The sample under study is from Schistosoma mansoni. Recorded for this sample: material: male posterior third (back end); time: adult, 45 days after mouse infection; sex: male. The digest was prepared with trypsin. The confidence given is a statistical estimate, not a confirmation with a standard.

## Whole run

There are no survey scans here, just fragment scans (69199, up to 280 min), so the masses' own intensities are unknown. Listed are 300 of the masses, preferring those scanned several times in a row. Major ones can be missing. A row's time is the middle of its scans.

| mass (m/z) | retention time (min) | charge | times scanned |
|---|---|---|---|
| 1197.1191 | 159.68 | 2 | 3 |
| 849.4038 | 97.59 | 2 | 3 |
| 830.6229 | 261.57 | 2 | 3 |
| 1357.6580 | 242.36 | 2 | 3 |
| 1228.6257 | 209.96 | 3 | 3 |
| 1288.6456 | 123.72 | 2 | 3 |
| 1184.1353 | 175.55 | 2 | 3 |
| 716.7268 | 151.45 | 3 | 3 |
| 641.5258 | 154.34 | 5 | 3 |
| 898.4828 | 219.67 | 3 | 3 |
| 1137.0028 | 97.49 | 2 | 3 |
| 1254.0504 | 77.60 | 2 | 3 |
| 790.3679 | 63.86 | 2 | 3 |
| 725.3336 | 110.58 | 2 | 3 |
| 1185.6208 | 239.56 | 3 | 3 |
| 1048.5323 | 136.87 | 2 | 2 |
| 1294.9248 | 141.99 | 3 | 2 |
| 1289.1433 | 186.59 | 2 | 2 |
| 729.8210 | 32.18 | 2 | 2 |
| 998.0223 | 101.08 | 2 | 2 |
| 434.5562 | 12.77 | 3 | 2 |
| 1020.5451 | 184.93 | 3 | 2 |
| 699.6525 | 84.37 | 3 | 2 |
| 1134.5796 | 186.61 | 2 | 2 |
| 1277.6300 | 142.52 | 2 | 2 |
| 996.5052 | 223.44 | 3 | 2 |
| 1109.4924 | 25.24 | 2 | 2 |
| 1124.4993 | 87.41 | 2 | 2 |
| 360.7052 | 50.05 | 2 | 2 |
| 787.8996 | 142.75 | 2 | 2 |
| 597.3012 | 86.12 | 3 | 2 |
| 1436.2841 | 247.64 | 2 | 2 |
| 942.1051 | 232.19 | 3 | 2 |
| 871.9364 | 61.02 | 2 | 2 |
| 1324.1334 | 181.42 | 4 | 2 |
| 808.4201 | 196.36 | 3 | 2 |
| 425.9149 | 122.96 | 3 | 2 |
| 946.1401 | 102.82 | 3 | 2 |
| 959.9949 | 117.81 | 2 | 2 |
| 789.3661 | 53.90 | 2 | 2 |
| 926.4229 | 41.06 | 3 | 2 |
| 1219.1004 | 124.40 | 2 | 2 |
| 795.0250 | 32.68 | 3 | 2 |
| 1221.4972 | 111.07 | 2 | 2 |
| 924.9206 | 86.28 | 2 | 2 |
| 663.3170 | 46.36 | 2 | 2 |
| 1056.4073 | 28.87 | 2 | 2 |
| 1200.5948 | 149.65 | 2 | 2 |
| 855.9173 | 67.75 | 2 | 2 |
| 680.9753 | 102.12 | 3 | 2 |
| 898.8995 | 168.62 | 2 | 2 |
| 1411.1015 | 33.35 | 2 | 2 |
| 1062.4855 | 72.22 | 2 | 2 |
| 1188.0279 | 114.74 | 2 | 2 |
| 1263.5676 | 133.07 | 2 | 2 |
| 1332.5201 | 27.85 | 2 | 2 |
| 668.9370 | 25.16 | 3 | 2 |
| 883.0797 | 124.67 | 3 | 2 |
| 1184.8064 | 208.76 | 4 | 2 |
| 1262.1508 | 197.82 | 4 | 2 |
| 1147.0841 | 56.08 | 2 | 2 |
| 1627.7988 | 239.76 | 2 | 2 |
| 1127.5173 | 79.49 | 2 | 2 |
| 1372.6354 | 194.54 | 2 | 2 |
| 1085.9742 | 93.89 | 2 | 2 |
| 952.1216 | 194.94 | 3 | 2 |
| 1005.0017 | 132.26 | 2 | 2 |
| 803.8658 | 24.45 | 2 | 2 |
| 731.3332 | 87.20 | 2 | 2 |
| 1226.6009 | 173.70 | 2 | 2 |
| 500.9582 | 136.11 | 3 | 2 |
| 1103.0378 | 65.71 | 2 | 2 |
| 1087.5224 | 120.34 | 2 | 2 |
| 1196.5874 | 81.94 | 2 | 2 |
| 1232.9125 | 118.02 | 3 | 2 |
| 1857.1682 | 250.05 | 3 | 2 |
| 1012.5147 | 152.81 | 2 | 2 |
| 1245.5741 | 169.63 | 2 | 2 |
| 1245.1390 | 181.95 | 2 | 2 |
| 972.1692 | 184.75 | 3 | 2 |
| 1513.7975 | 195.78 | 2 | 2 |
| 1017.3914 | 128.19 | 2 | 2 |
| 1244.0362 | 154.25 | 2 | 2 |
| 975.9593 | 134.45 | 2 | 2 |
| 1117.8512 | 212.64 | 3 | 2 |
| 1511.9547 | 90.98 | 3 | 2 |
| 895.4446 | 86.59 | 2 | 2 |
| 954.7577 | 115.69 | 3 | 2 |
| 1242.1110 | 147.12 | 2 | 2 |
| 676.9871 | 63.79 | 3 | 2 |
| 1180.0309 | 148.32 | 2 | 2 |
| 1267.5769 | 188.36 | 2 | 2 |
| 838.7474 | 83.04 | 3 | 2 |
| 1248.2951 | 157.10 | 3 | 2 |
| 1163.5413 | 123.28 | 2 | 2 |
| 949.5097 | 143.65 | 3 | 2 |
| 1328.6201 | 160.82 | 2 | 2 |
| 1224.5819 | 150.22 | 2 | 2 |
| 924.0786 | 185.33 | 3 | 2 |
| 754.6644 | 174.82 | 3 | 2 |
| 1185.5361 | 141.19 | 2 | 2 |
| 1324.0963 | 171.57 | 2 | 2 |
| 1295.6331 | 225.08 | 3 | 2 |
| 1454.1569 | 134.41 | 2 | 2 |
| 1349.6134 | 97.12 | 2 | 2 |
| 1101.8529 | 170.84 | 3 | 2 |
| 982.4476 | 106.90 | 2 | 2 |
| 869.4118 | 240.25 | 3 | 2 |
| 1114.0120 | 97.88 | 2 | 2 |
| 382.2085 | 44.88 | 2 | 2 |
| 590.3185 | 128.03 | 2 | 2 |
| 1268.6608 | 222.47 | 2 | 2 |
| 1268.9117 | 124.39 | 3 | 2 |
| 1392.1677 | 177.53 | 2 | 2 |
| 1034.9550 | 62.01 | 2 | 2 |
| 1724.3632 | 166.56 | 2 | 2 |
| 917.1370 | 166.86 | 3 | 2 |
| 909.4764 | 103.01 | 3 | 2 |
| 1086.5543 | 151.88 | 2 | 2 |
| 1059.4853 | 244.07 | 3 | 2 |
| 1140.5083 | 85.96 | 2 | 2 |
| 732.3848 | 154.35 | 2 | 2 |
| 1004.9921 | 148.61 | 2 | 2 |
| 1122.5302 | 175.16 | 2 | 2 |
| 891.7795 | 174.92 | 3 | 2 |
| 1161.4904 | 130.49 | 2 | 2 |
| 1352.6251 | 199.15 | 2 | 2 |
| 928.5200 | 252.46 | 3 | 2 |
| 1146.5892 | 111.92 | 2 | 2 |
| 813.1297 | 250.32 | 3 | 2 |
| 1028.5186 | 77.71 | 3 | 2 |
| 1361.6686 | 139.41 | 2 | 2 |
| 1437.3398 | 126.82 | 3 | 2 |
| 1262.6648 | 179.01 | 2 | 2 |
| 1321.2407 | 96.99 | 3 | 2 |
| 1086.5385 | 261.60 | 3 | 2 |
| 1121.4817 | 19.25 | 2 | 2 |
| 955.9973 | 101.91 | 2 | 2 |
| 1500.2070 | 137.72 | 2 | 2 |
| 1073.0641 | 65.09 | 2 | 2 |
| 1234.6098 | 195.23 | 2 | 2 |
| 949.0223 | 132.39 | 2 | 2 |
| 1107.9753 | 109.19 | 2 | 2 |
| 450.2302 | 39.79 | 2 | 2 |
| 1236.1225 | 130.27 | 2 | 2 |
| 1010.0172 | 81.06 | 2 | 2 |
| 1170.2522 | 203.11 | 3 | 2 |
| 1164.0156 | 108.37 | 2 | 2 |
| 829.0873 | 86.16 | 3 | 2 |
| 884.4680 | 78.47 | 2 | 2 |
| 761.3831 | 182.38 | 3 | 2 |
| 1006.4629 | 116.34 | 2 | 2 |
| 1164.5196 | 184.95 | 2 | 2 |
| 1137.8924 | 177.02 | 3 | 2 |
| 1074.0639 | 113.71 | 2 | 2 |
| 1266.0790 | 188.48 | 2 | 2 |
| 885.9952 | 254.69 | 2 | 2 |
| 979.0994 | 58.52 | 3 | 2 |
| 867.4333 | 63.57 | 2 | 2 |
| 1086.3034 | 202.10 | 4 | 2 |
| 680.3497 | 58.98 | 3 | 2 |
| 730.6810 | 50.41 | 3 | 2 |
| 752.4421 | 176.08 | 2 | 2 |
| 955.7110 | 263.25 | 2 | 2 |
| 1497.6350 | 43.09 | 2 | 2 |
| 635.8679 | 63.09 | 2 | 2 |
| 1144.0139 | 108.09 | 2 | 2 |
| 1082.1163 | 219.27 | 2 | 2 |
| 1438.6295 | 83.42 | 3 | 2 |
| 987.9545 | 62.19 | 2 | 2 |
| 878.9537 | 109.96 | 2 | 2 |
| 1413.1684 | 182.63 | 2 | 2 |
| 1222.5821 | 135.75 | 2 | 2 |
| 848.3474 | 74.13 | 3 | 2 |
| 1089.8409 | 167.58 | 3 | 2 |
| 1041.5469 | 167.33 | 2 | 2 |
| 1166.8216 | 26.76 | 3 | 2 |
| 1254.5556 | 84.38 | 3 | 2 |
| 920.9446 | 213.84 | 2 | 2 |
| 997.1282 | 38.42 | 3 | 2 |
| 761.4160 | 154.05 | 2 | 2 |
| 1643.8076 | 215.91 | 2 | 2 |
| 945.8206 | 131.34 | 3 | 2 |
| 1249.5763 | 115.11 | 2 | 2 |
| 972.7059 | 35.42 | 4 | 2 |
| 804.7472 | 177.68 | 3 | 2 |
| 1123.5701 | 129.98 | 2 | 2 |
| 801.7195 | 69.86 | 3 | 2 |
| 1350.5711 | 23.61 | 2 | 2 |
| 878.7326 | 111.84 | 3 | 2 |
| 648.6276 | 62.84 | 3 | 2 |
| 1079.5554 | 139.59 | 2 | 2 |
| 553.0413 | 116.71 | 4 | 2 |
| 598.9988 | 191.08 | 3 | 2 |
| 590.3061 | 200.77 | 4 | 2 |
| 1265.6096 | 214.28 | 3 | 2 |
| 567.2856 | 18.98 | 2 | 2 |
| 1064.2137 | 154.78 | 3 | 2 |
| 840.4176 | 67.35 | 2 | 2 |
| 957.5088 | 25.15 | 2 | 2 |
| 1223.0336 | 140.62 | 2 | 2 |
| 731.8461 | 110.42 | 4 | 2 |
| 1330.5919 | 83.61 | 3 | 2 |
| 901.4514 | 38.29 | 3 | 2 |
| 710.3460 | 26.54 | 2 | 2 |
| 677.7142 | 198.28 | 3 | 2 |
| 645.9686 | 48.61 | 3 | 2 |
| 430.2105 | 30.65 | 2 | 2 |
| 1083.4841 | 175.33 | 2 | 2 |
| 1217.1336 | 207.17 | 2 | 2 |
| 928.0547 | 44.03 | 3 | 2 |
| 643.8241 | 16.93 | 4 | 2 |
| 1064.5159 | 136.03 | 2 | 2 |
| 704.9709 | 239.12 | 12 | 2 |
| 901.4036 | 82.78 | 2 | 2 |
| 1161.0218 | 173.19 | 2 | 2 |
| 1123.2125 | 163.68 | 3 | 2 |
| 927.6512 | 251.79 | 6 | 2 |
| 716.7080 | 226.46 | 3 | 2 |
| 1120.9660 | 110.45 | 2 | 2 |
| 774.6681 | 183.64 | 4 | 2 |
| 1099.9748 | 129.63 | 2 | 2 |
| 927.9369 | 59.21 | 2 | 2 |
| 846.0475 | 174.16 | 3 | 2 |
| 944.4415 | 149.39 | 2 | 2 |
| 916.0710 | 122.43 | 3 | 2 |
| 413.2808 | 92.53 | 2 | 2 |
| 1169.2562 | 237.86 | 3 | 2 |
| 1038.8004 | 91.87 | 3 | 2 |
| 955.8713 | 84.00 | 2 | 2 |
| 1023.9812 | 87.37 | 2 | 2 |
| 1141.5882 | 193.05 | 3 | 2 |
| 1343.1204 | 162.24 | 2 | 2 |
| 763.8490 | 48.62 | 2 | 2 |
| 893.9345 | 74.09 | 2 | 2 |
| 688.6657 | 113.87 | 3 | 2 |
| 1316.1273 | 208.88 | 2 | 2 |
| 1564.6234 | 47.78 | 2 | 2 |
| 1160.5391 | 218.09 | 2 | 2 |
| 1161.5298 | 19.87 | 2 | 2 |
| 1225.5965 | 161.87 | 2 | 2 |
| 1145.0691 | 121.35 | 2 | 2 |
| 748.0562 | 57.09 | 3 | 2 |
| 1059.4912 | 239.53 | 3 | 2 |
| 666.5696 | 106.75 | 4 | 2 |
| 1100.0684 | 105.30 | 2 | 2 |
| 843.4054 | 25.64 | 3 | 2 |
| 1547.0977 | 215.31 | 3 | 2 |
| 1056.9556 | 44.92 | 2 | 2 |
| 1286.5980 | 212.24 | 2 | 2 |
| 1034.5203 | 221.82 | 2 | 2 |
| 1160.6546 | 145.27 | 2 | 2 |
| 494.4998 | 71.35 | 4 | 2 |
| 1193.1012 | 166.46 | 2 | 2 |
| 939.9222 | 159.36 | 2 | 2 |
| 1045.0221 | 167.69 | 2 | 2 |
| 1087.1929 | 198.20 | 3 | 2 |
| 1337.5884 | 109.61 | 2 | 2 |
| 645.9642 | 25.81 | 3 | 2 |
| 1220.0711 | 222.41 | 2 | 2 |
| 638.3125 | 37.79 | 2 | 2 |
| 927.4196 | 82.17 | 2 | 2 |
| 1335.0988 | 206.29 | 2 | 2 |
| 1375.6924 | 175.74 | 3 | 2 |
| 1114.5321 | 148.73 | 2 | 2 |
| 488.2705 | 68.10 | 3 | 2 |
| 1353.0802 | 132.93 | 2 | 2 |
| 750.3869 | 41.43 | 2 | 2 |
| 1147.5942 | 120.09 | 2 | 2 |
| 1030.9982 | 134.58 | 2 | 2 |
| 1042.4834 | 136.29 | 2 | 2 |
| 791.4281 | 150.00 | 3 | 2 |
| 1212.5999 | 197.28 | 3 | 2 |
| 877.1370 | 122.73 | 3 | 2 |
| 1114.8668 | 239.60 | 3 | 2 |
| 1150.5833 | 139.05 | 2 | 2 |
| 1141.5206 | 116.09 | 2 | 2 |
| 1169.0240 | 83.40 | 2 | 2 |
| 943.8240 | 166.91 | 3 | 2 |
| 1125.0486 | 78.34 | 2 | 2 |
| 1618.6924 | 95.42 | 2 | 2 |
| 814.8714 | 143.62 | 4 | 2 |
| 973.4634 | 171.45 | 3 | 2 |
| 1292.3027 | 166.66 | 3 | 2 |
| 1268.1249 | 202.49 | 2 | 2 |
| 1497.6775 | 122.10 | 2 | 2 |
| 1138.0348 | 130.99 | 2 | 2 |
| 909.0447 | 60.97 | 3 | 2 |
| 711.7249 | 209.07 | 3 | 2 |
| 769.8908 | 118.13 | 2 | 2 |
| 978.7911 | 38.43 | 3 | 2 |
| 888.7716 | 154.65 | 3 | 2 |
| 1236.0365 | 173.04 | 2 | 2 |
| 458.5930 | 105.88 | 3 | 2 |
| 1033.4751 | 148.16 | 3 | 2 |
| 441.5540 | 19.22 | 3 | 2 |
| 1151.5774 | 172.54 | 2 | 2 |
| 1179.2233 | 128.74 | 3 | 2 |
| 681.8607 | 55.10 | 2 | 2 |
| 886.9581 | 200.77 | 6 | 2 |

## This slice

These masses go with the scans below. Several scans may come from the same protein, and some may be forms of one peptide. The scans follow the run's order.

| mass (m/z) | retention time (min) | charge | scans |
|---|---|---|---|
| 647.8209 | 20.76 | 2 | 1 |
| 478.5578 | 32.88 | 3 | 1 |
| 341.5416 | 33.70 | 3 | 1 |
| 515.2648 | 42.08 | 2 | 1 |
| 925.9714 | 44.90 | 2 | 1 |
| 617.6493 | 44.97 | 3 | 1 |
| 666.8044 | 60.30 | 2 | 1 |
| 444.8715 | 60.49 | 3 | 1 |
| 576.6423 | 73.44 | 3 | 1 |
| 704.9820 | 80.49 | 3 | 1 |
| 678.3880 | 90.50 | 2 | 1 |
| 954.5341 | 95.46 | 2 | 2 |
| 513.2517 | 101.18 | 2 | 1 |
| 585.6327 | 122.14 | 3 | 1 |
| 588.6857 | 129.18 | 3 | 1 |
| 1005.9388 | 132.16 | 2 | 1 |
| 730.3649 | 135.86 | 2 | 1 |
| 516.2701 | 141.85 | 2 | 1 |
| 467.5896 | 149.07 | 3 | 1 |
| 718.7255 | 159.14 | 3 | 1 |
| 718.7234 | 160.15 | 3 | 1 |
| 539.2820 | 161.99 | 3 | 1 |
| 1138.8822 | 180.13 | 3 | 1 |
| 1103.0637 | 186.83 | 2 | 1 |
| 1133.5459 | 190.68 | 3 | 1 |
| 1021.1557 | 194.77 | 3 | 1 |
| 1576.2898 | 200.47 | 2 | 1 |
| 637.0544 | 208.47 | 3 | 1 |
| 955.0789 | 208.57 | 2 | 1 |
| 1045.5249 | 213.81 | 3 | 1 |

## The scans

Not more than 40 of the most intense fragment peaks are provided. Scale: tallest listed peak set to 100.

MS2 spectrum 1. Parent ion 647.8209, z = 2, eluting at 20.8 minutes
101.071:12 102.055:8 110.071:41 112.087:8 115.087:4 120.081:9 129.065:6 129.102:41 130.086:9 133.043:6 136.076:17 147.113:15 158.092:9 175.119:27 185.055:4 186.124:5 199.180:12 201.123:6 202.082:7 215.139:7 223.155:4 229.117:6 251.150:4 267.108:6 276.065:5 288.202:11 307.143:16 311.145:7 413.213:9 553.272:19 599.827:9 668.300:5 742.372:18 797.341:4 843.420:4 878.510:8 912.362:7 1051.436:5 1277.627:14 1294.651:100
Matched peaks: 102.055 is immonium E | 112.087 is immonium R-NH3 | 136.076 is immonium Y | 158.092 is y(1)-NH3 | 175.119 is y(1) | 199.180 is a(2) | 553.272 is y(4) | 668.300 is y(5) | 742.372 is b(6) | 797.341 is y(6) | 843.420 is b(7) | 912.362 is y(7) | 1051.436 is y(8)-NH3
Matches: {"IIRDEDTYNR": "99%"}
Protein: GATA zinc finger domain-containing protein 14-like (G4VRD2)

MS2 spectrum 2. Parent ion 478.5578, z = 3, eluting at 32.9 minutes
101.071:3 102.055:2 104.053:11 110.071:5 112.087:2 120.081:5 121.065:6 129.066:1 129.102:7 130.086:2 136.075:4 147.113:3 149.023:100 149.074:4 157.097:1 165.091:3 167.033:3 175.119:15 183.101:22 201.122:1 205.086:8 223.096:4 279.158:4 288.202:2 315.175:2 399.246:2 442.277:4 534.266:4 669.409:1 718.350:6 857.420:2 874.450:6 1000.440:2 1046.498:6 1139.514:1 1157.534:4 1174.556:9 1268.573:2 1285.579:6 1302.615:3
Matched peaks: 101.071 is immonium Q | 104.053 is immonium M | 112.087 is immonium R-NH3 | 120.081 is immonium F | 175.119 is y(1) | 534.266 is y(4) | 718.350 is y(6) | 857.420 is y(7)-NH3 | 874.450 is y(7) | 1046.498 is y(9) | 1157.534 is y(10)-NH3 | 1174.556 is y(10) | 1285.579 is y(11)-NH3 | 1302.615 is y(11)
Matches: {"MQQGDRPSPFDR": "99%"}
Protein: ATP-dependent 6-phosphofructokinase (PFK, Q27778)

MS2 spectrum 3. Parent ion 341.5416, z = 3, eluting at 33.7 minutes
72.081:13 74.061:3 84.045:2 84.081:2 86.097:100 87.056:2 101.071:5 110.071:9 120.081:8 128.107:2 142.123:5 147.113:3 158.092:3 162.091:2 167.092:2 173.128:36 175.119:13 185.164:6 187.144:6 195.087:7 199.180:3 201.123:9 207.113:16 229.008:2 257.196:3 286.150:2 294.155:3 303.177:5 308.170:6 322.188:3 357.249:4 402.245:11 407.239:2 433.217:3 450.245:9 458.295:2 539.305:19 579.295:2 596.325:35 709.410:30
Matched peaks: 72.081 is immonium V | 74.061 is immonium T | 84.045 is immonium Q-NH3 | 86.097 is immonium L/I | 101.071 is immonium Q | 110.071 is immonium H | 158.092 is y(1)-NH3 | 167.092 is internal-GH-CO | 173.128 is internal-TV-CO | 175.119 is y(1) | 187.144 is a(2) | 195.087 is internal-GH | 201.123 is internal-TV | 286.150 is y(2)-NH3 | 294.155 is internal-GHV | 303.177 is y(2) | 308.170 is internal-LGH | 402.245 is y(3) | 407.239 is internal-VLGH | 539.305 is y(4) | 579.295 is y(5)-NH3 | 596.325 is y(5) | 709.410 is y(6)
Matches: {"ITVLGHVQR": "99%"}
Protein: ATP-dependent 6-phosphofructokinase (PFK, Q27778)

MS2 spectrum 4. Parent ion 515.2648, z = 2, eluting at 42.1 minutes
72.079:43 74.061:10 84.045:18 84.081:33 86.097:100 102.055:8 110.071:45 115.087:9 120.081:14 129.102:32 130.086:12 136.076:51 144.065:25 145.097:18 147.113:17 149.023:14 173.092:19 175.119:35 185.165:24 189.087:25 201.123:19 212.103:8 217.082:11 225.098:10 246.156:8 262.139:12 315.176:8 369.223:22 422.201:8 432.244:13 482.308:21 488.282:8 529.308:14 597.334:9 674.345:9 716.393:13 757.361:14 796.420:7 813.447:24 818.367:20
Matched peaks: 74.061 is immonium T | 84.081 is immonium K-NH3 | 86.097 is immonium L/I | 129.102 is y(1)-H2O | 130.086 is y(1)-NH3 | 147.113 is y(1) | 189.087 is a(2) | 217.082 is b(2) | 262.139 is y(2) | 432.244 is y(4) | 716.393 is y(7) | 796.420 is y(8)-NH3 | 813.447 is y(8)
Matches: {"DTPNGLGIDK": "99%"}
Protein: ATP-dependent 6-phosphofructokinase (PFK, Q27778)

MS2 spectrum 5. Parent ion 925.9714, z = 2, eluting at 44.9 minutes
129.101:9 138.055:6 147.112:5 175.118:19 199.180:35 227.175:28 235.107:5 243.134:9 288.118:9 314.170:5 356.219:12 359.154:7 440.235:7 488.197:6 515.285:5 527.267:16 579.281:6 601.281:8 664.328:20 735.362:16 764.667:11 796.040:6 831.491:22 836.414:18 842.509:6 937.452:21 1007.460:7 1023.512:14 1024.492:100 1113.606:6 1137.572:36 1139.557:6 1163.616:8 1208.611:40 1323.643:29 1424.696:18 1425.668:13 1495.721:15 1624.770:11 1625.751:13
Matched peaks: 175.118 is y(1) | 199.180 is a(2) | 227.175 is b(2) | 243.134 is internal-IE | 288.118 is internal-ATD | 314.170 is internal-IEA | 356.219 is b(3) | 359.154 is internal-ATDA | 440.235 is y(3) | 527.267 is y(4) | 664.328 is y(5) | 735.362 is y(6) | 836.414 is y(7) | 937.452 is y(8) | 1007.460 is y(9)-NH3 | 1024.492 is y(9) | 1137.572 is y(10) | 1208.611 is y(11) | 1323.643 is y(12) | 1424.696 is y(13) | 1495.721 is y(14) | 1624.770 is y(15)
Matches: {"IIEATDAISTTAHSHQR": "99%"}
Protein: ATP-dependent 6-phosphofructokinase (PFK, Q27778)

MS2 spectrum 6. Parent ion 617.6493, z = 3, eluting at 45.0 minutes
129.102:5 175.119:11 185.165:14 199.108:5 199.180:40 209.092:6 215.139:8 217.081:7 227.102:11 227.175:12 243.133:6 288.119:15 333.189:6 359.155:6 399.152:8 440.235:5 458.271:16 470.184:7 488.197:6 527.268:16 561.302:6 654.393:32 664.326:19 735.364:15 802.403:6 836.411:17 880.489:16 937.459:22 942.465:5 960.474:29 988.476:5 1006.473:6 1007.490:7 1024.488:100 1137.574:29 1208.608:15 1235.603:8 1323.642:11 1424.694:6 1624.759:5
Same neutral mass as scan 5, at another charge and at about the same time. Recurring here: that scan's y(7), y(8), y(9), y(10), y(11), y(12), y(13) and y(15).
Matched peaks: 175.119 is y(1) | 199.180 is a(2) | 215.139 is internal-IE-CO | 217.081 is internal-TD | 227.175 is b(2) | 243.133 is internal-IE | 288.119 is internal-ATD | 359.155 is internal-ATDA | 440.235 is y(3) | 527.268 is y(4) | 664.326 is y(5) | 735.364 is y(6) | 836.411 is y(7) | 937.459 is y(8) | 1006.473 is y(9)-H2O | 1024.488 is y(9) | 1137.574 is y(10) | 1208.608 is y(11) | 1323.642 is y(12) | 1424.694 is y(13) | 1624.759 is y(15)
Matches: {"IIEATDAISTTAHSHQR": "99%"}
Protein: ATP-dependent 6-phosphofructokinase (PFK, Q27778)

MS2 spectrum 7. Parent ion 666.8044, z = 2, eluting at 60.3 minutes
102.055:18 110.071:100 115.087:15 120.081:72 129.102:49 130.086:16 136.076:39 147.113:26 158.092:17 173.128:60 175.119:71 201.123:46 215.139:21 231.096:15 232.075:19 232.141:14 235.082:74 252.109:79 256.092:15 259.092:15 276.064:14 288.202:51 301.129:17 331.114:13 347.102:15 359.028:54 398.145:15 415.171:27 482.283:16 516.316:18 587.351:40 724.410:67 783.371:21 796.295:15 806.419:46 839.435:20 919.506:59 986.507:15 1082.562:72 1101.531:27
Matched peaks: 102.055 is immonium E | 110.071 is immonium H | 120.081 is immonium F | 158.092 is y(1)-NH3 | 175.119 is y(1) | 232.075 is b(2) | 288.202 is y(2) | 347.102 is b(3) | 516.316 is y(4) | 587.351 is y(5) | 724.410 is y(6) | 839.435 is y(7) | 986.507 is y(8) | 1101.531 is y(9)
Matches: {"AC(cam)DFDHAVELR": "99%"}
Protein: ATP-dependent 6-phosphofructokinase (PFK, Q27778)
Likely interfering peptide: NHYIC(cam)SVLATR/2 at m/z 667.34, with 252.109 is b(2) | 415.171 is b(3) | 806.419 is y(7) | 919.506 is y(8) | 1082.562 is y(9)

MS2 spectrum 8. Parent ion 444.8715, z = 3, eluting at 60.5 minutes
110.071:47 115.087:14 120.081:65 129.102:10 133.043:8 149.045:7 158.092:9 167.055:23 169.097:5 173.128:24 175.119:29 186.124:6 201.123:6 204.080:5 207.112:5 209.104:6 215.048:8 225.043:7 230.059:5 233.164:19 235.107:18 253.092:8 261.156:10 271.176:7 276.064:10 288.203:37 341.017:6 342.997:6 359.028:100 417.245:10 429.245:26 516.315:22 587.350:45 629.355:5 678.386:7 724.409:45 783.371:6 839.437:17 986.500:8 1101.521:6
Same neutral mass as scan 7, at another charge and at about the same time. Recurring here: that scan's y(1), y(2), y(4), y(5), y(6), y(7), y(8) and y(9).
Matched peaks: 110.071 is immonium H | 120.081 is immonium F | 133.043 is immonium C(cam) | 158.092 is y(1)-NH3 | 175.119 is y(1) | 204.080 is a(2) | 209.104 is internal-HA | 253.092 is internal-DH | 271.176 is y(2)-NH3 | 276.064 is internal-C(cam)D | 288.203 is y(2) | 417.245 is y(3) | 516.315 is y(4) | 587.350 is y(5) | 724.409 is y(6) | 839.437 is y(7) | 986.500 is y(8) | 1101.521 is y(9)
Matches: {"AC(cam)DFDHAVELR": "99%"}
Protein: ATP-dependent 6-phosphofructokinase (PFK, Q27778)

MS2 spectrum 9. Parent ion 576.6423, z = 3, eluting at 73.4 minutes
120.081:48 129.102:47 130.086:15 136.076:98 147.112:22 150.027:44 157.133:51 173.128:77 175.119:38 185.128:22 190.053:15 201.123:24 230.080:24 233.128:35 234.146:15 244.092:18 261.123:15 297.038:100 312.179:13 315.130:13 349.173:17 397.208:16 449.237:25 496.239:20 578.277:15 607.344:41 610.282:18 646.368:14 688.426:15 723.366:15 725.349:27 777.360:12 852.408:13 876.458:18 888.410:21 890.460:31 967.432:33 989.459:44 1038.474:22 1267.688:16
Matched peaks: 129.102 is y(1)-H2O | 130.086 is y(1)-NH3 | 136.076 is immonium Y | 147.112 is y(1) | 173.128 is a(2) | 201.123 is b(2) | 234.146 is y(2) | 397.208 is y(3) | 607.344 is y(5) | 1267.688 is y(11)
Matches: {"SLPYATLTHHPLYSK": "90%"}
Protein: HSac2 domain-containing protein (G4VTM0)
Likely interfering peptide: YM(ox)DQAITYFEHHR/3 at m/z 576.26, with 175.119 is y(1) | 312.179 is y(2) | 449.237 is y(3) | 578.277 is y(4) | 725.349 is y(5) | 888.410 is y(6) | 989.459 is y(7)

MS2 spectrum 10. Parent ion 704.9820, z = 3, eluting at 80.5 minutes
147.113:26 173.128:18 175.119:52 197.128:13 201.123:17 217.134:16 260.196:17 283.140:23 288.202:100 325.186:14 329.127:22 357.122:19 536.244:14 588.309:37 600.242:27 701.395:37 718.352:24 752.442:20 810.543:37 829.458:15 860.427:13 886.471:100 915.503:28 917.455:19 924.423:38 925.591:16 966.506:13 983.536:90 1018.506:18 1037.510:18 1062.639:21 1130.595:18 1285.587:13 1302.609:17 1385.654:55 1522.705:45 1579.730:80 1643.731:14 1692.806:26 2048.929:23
Matched peaks: 175.119 is y(1) | 329.127 is a(3) | 357.122 is b(3) | 718.352 is y(6) | 1285.587 is y(11)-NH3 | 1302.609 is y(11) | 1385.654 is y(12)-CH4SO | 1522.705 is y(13)-CH4SO | 1579.730 is y(14)-CH4SO | 1643.731 is y(14)
Matches: {"C(cam)N(-nh3)VLGHM(ox)QQGDRPSPFDR": "40%"}
Protein: ATP-dependent 6-phosphofructokinase (PFK, Q27778), if the peptide is right

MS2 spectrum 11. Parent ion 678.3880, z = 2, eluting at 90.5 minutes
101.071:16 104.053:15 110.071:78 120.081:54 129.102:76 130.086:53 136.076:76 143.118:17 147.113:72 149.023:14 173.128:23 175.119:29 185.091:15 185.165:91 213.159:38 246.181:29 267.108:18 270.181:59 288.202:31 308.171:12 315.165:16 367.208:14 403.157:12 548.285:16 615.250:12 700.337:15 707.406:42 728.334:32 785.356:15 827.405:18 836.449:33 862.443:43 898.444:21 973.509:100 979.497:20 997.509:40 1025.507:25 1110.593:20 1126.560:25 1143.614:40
Matched peaks: 110.071 is immonium H | 120.081 is immonium F | 129.102 is y(1)-H2O | 130.086 is y(1)-NH3 | 147.113 is y(1) | 185.165 is a(2) | 213.159 is b(2) | 246.181 is y(2) | 267.108 is internal-HE | 270.181 is b(3) | 308.171 is internal-GIH | 707.406 is y(7) | 836.449 is y(8) | 973.509 is y(9) | 979.497 is b(10)-H2O | 997.509 is b(10) | 1110.593 is b(11) | 1143.614 is y(11)
Matches: {"VIGIHEGFSGLVK": "99%"}
Protein: ATP-dependent 6-phosphofructokinase (PFK, Q27778)

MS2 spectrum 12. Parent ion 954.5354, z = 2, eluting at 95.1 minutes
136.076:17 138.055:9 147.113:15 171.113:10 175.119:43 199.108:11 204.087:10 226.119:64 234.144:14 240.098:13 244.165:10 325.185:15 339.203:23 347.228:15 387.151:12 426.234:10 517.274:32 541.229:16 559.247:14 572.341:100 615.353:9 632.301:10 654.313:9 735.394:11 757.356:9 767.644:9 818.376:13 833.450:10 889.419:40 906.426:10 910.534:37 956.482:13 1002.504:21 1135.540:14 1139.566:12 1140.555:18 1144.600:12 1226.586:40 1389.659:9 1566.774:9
Matched peaks: 147.113 is y(1) | 234.144 is y(2) | 325.185 is internal-PQV | 339.203 is internal-PQI | 347.228 is y(3) | 426.234 is internal-TPQV | 572.341 is y(5) | 910.534 is y(8) | 1144.600 is y(10)
Matches: {"KIPTPQVSM(ox)PQIPQISK": "90%"}
Protein: HSac2 domain-containing protein (G4VTM0)

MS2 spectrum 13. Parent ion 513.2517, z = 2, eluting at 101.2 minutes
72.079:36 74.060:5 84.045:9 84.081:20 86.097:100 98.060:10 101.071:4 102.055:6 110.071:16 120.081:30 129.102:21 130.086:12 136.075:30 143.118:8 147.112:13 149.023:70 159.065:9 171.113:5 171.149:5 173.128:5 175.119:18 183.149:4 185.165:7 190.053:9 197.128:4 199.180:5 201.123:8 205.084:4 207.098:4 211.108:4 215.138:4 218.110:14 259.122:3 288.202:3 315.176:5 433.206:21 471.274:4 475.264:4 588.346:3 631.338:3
Matched peaks: 72.079 is immonium V | 84.045 is immonium E-H2O | 84.081 is immonium K-NH3 | 86.097 is immonium L/I | 102.055 is immonium E | 120.081 is immonium F | 129.102 is y(1)-H2O | 130.086 is y(1)-NH3 | 147.112 is y(1) | 190.053 is b(1) | 471.274 is y(4)-NH3
Matches: {"(ac)-M(ox)NFSEVLK": "90%"}
Protein: HSac2 domain-containing protein (G4VTM0)

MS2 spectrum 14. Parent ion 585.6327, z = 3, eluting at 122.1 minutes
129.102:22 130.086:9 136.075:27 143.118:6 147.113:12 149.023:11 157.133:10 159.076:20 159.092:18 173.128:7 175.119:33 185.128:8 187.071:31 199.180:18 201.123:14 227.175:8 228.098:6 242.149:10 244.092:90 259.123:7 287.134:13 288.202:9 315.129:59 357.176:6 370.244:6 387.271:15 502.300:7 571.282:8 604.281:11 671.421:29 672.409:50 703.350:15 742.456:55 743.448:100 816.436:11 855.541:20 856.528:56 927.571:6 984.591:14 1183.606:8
Matched peaks: 129.102 is y(1)-H2O | 130.086 is y(1)-NH3 | 136.075 is immonium Y | 147.113 is y(1) | 159.092 is immonium W
Matches: {"YPNAIIQWVQEEHK": "60%"}
Protein: 2-oxoglutarate dehydrogenase complex component E1 (A0A3Q0KF78), if the peptide is right

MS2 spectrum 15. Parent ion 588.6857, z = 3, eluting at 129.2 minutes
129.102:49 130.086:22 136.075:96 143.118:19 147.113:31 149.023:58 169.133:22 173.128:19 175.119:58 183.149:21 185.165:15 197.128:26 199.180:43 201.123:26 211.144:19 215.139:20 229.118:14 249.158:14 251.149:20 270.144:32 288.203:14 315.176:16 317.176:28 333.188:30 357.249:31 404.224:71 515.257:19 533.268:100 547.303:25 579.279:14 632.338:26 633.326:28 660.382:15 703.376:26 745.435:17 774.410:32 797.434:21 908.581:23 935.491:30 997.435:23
Matched peaks: 129.102 is y(1)-H2O | 130.086 is y(1)-NH3 | 147.113 is y(1) | 199.180 is a(2) | 357.249 is y(3) | 660.382 is y(11)-NH3^2 | 908.581 is y(8) | 935.491 is b(8)-H2O
Matches: {"IINSWNKPLEVLPLK": "60%"}
Protein: CMP/dCMP-type deaminase domain-containing protein (A0A5K4FBJ3), if the peptide is right

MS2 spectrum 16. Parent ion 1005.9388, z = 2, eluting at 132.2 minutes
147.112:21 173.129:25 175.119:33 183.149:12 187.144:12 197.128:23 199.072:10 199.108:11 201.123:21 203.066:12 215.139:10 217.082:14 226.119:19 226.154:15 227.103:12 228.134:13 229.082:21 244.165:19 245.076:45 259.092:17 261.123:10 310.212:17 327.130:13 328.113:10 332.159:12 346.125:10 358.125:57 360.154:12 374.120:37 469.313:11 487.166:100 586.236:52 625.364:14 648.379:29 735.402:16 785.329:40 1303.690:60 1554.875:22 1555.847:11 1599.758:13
Matched peaks: no ion series assigned
Matches: no reliable match

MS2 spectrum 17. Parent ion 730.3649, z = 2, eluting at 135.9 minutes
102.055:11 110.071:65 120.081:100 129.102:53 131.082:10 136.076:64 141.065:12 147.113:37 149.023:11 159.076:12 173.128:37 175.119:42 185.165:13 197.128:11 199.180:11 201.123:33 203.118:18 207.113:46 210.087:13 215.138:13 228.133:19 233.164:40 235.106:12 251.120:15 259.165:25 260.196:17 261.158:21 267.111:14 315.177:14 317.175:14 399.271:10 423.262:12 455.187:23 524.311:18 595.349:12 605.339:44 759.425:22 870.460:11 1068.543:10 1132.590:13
Matched peaks: 120.081 is immonium F | 129.102 is y(1)-H2O | 131.082 is a(2) | 136.076 is immonium Y | 141.065 is b(2)-H2O | 147.113 is y(1) | 159.076 is b(2) | 260.196 is y(2) | 423.262 is y(3) | 524.311 is y(4) | 595.349 is y(5)
Matches: {"GTSFMNNLATYIK": "99%"}
Protein: ATP-dependent 6-phosphofructokinase (PFK, Q27778)

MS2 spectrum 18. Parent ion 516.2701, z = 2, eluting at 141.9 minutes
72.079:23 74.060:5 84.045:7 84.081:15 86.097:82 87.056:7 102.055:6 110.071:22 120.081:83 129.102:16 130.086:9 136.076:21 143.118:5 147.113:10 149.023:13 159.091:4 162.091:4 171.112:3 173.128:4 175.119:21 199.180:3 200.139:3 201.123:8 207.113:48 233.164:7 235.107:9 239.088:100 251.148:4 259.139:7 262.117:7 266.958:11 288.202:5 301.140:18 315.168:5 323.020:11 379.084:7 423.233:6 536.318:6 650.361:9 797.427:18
Matched peaks: 74.060 is immonium T | 86.097 is immonium L/I | 87.056 is immonium N | 120.081 is immonium F | 175.119 is y(1) | 207.113 is a(2) | 235.107 is b(2) | 259.139 is y(2)-NH3 | 262.117 is internal-FN | 423.233 is y(3) | 536.318 is y(4) | 650.361 is y(5) | 797.427 is y(6)
Matches: {"SFFNLFTR": "99%"}
Protein: CMP/dCMP-type deaminase domain-containing protein (A0A5K4FBJ3)

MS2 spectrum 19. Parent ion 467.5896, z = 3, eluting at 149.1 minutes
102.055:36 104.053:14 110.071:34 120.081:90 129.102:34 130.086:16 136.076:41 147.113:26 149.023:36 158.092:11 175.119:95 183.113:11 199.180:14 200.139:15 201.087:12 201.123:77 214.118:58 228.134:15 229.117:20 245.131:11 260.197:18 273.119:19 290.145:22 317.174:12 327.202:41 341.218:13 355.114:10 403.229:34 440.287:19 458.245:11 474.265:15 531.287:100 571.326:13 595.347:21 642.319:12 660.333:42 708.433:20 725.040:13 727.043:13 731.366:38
Matched peaks: 102.055 is immonium E | 104.053 is immonium M | 158.092 is y(1)-NH3 | 175.119 is y(1) | 200.139 is internal-NI-CO | 201.087 is internal-AE | 201.123 is internal-ID-CO | 214.118 is b(2) | 228.134 is internal-NI | 229.117 is internal-ID | 245.131 is internal-IM | 273.119 is y(2)-NH3 | 290.145 is y(2) | 327.202 is b(3) | 341.218 is internal-NII | 403.229 is y(3) | 440.287 is b(4) | 474.265 is y(4) | 531.287 is y(5) | 571.326 is b(5) | 642.319 is y(6)-H2O | 660.333 is y(6) | 731.366 is y(7)
Matches: {"VNIIMVAEGAIDR": "99%"}
Protein: ATP-dependent 6-phosphofructokinase (PFK, Q27778)

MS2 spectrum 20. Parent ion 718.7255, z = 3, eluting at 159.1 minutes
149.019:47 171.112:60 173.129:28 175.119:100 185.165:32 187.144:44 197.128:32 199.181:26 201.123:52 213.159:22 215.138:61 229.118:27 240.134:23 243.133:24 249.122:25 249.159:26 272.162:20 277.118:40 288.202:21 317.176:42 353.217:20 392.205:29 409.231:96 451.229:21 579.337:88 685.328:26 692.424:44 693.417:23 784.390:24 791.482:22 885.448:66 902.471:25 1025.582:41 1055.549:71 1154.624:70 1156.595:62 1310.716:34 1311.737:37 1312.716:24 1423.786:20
Matched peaks: 171.112 is b(2) | 175.119 is y(1) | 272.162 is internal-SAL | 392.205 is y(3)-NH3 | 409.231 is y(3) | 579.337 is y(5) | 692.424 is y(6) | 791.482 is y(7) | 1025.582 is y(9) | 1154.624 is y(10) | 1310.716 is y(12) | 1423.786 is y(13)
Matches: {"AVIDSSSALGVESFVIGIPHR": "99%"}
Protein: 2-oxoglutarate dehydrogenase complex component E1 (A0A3Q0KF78)

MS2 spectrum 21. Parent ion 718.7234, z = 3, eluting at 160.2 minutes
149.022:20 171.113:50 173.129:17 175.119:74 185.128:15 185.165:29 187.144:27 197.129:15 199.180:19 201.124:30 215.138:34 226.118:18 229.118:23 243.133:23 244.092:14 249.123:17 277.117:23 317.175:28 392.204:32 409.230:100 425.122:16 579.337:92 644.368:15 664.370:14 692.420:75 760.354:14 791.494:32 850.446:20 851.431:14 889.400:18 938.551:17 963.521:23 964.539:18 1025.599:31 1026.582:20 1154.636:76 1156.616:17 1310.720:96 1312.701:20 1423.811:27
The same precursor as scan 20. Recurring here: scan 20's y(3), y(5), y(6), y(7), y(9), y(10), y(12) and y(13).
Matched peaks: 171.113 is b(2) | 175.119 is y(1) | 185.128 is internal-AL | 201.124 is internal-ID-CO | 229.118 is internal-ID | 392.204 is y(3)-NH3 | 409.230 is y(3) | 579.337 is y(5) | 692.420 is y(6) | 791.494 is y(7) | 938.551 is y(8) | 1025.599 is y(9) | 1154.636 is y(10) | 1310.720 is y(12) | 1423.811 is y(13)
Matches: {"AVIDSSSALGVESFVIGIPHR": "99%"}
Protein: 2-oxoglutarate dehydrogenase complex component E1 (A0A3Q0KF78)

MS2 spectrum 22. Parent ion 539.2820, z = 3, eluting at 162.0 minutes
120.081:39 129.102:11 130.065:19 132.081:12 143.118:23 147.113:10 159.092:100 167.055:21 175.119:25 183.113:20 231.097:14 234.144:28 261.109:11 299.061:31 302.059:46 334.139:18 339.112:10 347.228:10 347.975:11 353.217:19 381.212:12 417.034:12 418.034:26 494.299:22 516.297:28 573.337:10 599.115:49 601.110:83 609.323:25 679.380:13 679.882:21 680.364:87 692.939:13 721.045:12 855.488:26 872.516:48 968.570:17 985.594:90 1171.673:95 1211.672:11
Matched peaks: 159.092 is immonium W | 175.119 is y(1) | 231.097 is a(2) | 516.297 is y(4) | 679.380 is y(10)^2 | 679.882 is y(10)^2 iso1 | 855.488 is y(7)-NH3 | 872.516 is y(7) | 968.570 is y(8)-NH3 | 985.594 is y(8) | 1171.673 is y(9)
Matches: {"EEWWLSLRPLMR": "90%"}
Protein: ATP-dependent 6-phosphofructokinase (PFK, Q27778)

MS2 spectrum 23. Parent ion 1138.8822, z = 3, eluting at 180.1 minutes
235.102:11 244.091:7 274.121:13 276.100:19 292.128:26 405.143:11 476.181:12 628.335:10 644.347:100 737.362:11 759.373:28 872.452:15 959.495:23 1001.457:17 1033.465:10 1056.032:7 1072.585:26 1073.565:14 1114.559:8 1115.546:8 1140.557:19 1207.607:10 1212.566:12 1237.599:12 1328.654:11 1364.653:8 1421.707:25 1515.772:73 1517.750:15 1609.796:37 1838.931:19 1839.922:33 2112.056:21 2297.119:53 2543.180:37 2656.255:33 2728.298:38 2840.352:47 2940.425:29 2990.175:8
Matched peaks: 276.100 is b(3) | 405.143 is b(4) | 476.181 is b(5) | 644.347 is y(6) | 759.373 is b(8) | 872.452 is b(9) | 959.495 is y(9) | 1056.032 is y(19)^2 | 1072.585 is y(10) | 1140.557 is y(21)-NH3^2 | 1328.654 is b(25)^2 | 1515.772 is y(14) | 1839.922 is y(17) | 2297.119 is y(21) | 2543.180 is b(24) | 2656.255 is b(25) | 2840.352 is y(26)
Matches: {"M(ox)GAEAVLALMDADRDPNLPSC(cam)VISLDGNQAVR": "90%"}
Protein: ATP-dependent 6-phosphofructokinase (PFK, Q27778)

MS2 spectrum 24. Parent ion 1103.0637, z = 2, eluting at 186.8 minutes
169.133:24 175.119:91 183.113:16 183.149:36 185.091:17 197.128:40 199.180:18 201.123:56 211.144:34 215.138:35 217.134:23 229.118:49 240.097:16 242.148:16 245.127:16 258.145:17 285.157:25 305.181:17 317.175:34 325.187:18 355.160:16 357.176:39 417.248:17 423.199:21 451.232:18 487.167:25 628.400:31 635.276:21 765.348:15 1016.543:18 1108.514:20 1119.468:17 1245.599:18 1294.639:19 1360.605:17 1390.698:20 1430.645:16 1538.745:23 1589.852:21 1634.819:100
Matched peaks: 175.119 is y(1) | 201.123 is a(2) | 229.118 is b(2) | 357.176 is b(3) | 417.248 is y(3) | 1390.698 is y(11) | 1634.819 is y(13)
Matches: {"VEQLTPFPYDLIQ(deam)QDLER": "25%", "VEQLTPFPYDLIQQ(deam)DLER": "20%"}
Protein: 2-oxoglutarate dehydrogenase complex component E1 (A0A3Q0KF78), if the peptide is right

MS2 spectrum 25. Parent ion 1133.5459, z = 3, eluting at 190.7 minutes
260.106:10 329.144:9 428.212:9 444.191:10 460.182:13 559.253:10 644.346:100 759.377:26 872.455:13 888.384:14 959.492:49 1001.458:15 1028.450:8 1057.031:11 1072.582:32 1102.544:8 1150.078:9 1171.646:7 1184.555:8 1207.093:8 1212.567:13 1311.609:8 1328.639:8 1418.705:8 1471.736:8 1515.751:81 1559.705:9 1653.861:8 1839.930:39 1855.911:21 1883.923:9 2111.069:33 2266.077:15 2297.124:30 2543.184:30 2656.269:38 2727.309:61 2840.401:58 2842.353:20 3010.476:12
Compared with scan 23, this peptide measures about 16.01 Da lighter. Shared peaks include that scan's y(6), y(9), y(10), y(14), y(17), y(21) and y(26). Shifted by that mass: that scan's b(5) to 460.182.
Matched peaks: 260.106 is b(3) | 329.144 is internal-GAEA | 428.212 is y(8)-NH3^2 | 444.191 is internal-PSC(cam)V | 460.182 is b(5) | 559.253 is b(6) | 644.346 is y(6) | 759.377 is y(7) | 872.455 is y(8) | 959.492 is y(9) | 1072.582 is y(10) | 1171.646 is y(11) | 1328.639 is y(24)^2 | 1418.705 is y(13) | 1515.751 is y(14) | 1559.705 is b(15) | 1839.930 is y(17) | 1855.911 is a(18) | 1883.923 is b(18) | 2111.069 is y(19) | 2297.124 is y(21) | 2543.184 is y(23) | 2656.269 is y(24) | 2727.309 is y(25) | 2840.401 is y(26) | 3010.476 is y(28)
Matches: {"MGAEAVLALMDADRDPNLPSC(cam)VISLDGNQAVR": "90%"}
Protein: ATP-dependent 6-phosphofructokinase (PFK, Q27778)

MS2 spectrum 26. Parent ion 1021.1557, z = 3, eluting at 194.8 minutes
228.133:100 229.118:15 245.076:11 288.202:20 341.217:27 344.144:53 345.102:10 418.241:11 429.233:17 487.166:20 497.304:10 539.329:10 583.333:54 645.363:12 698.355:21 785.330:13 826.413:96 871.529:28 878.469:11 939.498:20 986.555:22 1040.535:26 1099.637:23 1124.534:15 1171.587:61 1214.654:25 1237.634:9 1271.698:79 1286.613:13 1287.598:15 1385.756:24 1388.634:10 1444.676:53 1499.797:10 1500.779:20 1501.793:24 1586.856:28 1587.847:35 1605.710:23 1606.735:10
Matched peaks: 228.133 is b(2) | 229.118 is internal-ID | 341.217 is b(3) | 345.102 is internal-DND | 497.304 is b(5) | 583.333 is y(5) | 698.355 is y(6) | 826.413 is y(8) | 939.498 is y(9) | 1040.535 is y(10) | 1171.587 is y(11) | 1286.613 is y(12) | 1444.676 is y(14)
Matches: {"LNIVGLVGSIDNDFC(cam)GTDMTIGADSALHR": "90%"}
Protein: ATP-dependent 6-phosphofructokinase (PFK, Q27778)

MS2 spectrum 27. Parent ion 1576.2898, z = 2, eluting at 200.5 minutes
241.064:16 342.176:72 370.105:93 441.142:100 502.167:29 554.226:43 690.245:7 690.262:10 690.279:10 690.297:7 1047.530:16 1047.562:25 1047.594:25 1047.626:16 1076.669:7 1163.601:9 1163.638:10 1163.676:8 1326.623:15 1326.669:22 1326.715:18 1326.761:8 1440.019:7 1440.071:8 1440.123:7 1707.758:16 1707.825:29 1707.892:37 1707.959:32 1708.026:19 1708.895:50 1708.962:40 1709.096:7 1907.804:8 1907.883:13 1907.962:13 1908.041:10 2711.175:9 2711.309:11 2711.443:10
Matched peaks: 342.176 is b(3) | 1047.594 is y(9) | 1707.892 is y(15) | 1708.895 is y(15) iso1 | 2711.309 is y(25)
Matches: {"QVNVPGAGYEDLSNPVSVYDVNNFLTALR": "60%"}
Protein: HSac2 domain-containing protein (G4VTM0), if the peptide is right

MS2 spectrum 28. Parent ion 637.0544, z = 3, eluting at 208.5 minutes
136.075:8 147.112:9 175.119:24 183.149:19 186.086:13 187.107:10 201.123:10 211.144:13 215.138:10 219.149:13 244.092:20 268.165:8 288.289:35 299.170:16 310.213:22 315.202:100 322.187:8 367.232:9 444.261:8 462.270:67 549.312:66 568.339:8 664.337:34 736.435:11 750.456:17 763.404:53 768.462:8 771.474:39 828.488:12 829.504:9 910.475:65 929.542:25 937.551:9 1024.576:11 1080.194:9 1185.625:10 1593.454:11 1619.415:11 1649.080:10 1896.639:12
Matched peaks: 147.112 is y(1) | 201.123 is y(2)-NH3 | 268.165 is internal-GPL | 299.170 is internal-LGQ | 310.213 is internal-PLV | 315.202 is y(3) | 367.232 is internal-GPLV | 444.261 is y(4)-H2O | 462.270 is y(4) | 568.339 is b(6) | 768.462 is b(8) | 771.474 is y(7) | 828.488 is y(8) | 929.542 is y(9)
Matches: {"VGLGQLISVITGPLVFPAK": "90%"}
Protein: HSac2 domain-containing protein (G4VTM0)
Likely interfering peptide: DQEGQDVLLFVDNIFR/3 at m/z 636.65, with 175.119 is y(1) | 244.092 is b(2) | 322.187 is y(2) | 549.312 is y(4) | 664.337 is y(5) | 763.404 is y(6) | 910.475 is y(7)

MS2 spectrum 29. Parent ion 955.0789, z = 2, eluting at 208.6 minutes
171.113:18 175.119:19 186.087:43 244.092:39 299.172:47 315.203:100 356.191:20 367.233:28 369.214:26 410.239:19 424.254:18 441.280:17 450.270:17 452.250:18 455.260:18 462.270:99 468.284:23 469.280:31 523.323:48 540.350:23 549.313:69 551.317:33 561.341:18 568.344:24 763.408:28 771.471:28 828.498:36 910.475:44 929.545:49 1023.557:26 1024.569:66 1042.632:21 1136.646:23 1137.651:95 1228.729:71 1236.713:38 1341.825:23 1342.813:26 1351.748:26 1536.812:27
Same neutral mass as scan 28, at another charge and at about the same time. The peaks in common include scan 28's b(6), y(3), y(4), y(7), y(8) and y(9).
Matched peaks: 299.172 is internal-LGQ | 315.203 is y(3) | 356.191 is internal-GLGQ | 367.233 is internal-GPLV | 369.214 is internal-ITGP | 455.260 is b(5) | 462.270 is y(4) | 540.350 is a(6) | 551.317 is b(6)-NH3 | 561.341 is y(5) | 568.344 is b(6) | 771.471 is y(7) | 828.498 is y(8) | 929.545 is y(9) | 1042.632 is y(10) | 1228.729 is y(12) | 1341.825 is y(13)
Matches: {"VGLGQLISVITGPLVFPAK": "99%"}
Protein: HSac2 domain-containing protein (G4VTM0)
Likely interfering peptide: DQEGQDVLLFVDNIFR/2 at m/z 954.48, with 175.119 is y(1) | 244.092 is b(2) | 549.313 is y(4) | 763.408 is y(6) | 910.475 is y(7) | 1023.557 is y(8) | 1136.646 is y(9)

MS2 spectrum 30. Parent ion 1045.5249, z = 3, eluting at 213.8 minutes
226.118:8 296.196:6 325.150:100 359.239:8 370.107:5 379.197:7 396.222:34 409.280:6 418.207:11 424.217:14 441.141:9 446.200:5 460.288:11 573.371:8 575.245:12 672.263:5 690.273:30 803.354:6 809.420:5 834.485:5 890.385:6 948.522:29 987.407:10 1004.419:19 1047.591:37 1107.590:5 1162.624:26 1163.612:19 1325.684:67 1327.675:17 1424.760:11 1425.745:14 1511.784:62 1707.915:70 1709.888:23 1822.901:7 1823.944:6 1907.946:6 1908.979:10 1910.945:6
Matched peaks: 226.118 is internal-PGA | 325.150 is b(3) | 359.239 is y(3) | 396.222 is a(4) | 424.217 is b(4) | 446.200 is internal-PGAGY | 460.288 is y(4) | 573.371 is y(5) | 575.245 is internal-PGAGYE | 834.485 is y(7) | 948.522 is y(8) | 1047.591 is y(9) | 1162.624 is y(10) | 1325.684 is y(11) | 1424.760 is y(12) | 1511.784 is y(13) | 1707.915 is y(15) | 1908.979 is y(17)
Matches: {"(pyro)-QVNVPGAGYEDLSNPVSVYDVNNFLTALR": "90%"}
Protein: HSac2 domain-containing protein (G4VTM0)

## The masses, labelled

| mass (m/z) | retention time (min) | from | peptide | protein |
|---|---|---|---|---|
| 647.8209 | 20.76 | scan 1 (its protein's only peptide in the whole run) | IIRDEDTYNR | GATA zinc finger domain-containing protein 14-like (G4VRD2) (rests on one peptide) |
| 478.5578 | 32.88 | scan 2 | MQQGDRPSPFDR | PFK |
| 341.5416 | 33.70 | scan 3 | ITVLGHVQR | PFK |
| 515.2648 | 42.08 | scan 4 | DTPNGLGIDK | PFK |
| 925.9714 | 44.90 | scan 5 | IIEATDAISTTAHSHQR | PFK |
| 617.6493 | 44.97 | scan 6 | IIEATDAISTTAHSHQR | PFK |
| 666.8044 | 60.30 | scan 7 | AC(cam)DFDHAVELR | PFK |
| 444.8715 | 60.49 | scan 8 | AC(cam)DFDHAVELR | PFK |
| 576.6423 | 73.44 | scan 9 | SLPYATLTHHPLYSK | HSac2 domain-containing protein (G4VTM0) |
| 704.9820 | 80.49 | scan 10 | C(cam)N(-nh3)VLGHM(ox)QQGDRPSPFDR (only a guess) | PFK, if the peptide is right |
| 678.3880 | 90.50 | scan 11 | VIGIHEGFSGLVK | PFK |
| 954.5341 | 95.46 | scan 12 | KIPTPQVSM(ox)PQIPQISK | HSac2 domain-containing protein (G4VTM0) |
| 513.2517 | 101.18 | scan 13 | (ac)-M(ox)NFSEVLK | HSac2 domain-containing protein (G4VTM0) |
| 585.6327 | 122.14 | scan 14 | YPNAIIQWVQEEHK (uncertain) | 2-oxoglutarate dehydrogenase complex component E1 (A0A3Q0KF78), if the peptide is right |
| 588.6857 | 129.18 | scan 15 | IINSWNKPLEVLPLK (uncertain) | CMP/dCMP-type deaminase domain-containing protein (A0A5K4FBJ3), if the peptide is right |
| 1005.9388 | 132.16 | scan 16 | no label | - |
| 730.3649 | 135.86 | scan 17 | GTSFMNNLATYIK | PFK |
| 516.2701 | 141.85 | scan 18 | SFFNLFTR | CMP/dCMP-type deaminase domain-containing protein (A0A5K4FBJ3) |
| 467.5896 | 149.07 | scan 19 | VNIIMVAEGAIDR | PFK |
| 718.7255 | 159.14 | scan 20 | AVIDSSSALGVESFVIGIPHR | 2-oxoglutarate dehydrogenase complex component E1 (A0A3Q0KF78) |
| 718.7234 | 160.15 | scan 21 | AVIDSSSALGVESFVIGIPHR | 2-oxoglutarate dehydrogenase complex component E1 (A0A3Q0KF78) |
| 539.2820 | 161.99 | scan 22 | EEWWLSLRPLMR | PFK |
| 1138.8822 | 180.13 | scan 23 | M(ox)GAEAVLALMDADRDPNLPSC(cam)VISLDGNQAVR | PFK |
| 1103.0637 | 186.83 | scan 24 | VEQLTPFPYDLIQ(deam)QDLER (only a guess) | 2-oxoglutarate dehydrogenase complex component E1 (A0A3Q0KF78), if the peptide is right |
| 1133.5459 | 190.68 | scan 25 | MGAEAVLALMDADRDPNLPSC(cam)VISLDGNQAVR | PFK |
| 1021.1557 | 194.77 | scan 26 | LNIVGLVGSIDNDFC(cam)GTDMTIGADSALHR | PFK |
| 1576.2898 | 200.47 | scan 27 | QVNVPGAGYEDLSNPVSVYDVNNFLTALR (uncertain) | HSac2 domain-containing protein (G4VTM0), if the peptide is right |
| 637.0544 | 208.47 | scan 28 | VGLGQLISVITGPLVFPAK | HSac2 domain-containing protein (G4VTM0) |
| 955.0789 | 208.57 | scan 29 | VGLGQLISVITGPLVFPAK | HSac2 domain-containing protein (G4VTM0) |
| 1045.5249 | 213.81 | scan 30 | (pyro)-QVNVPGAGYEDLSNPVSVYDVNNFLTALR | HSac2 domain-containing protein (G4VTM0) |

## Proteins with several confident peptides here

- Scans 2, 3, 4, 5, 6, 7, 8, 11, 17, 19, 22, 23, 25 and 26: 11 peptides of ATP-dependent 6-phosphofructokinase (PFK, Q27778). These scans cover residues 158-203, 259-271, 295-303, 318-349, 368-391, 441-453, 480-489, 671-682 and 749-760 of its 781 residues. Scan 10 may belong here too.
- Scans 9, 12, 13, 28, 29 and 30: 5 peptides of HSac2 domain-containing protein (G4VTM0). These scans cover residues 1-25, 111-129, 162-176 and 184-212 of its 255 residues. Scan 27 may belong here too.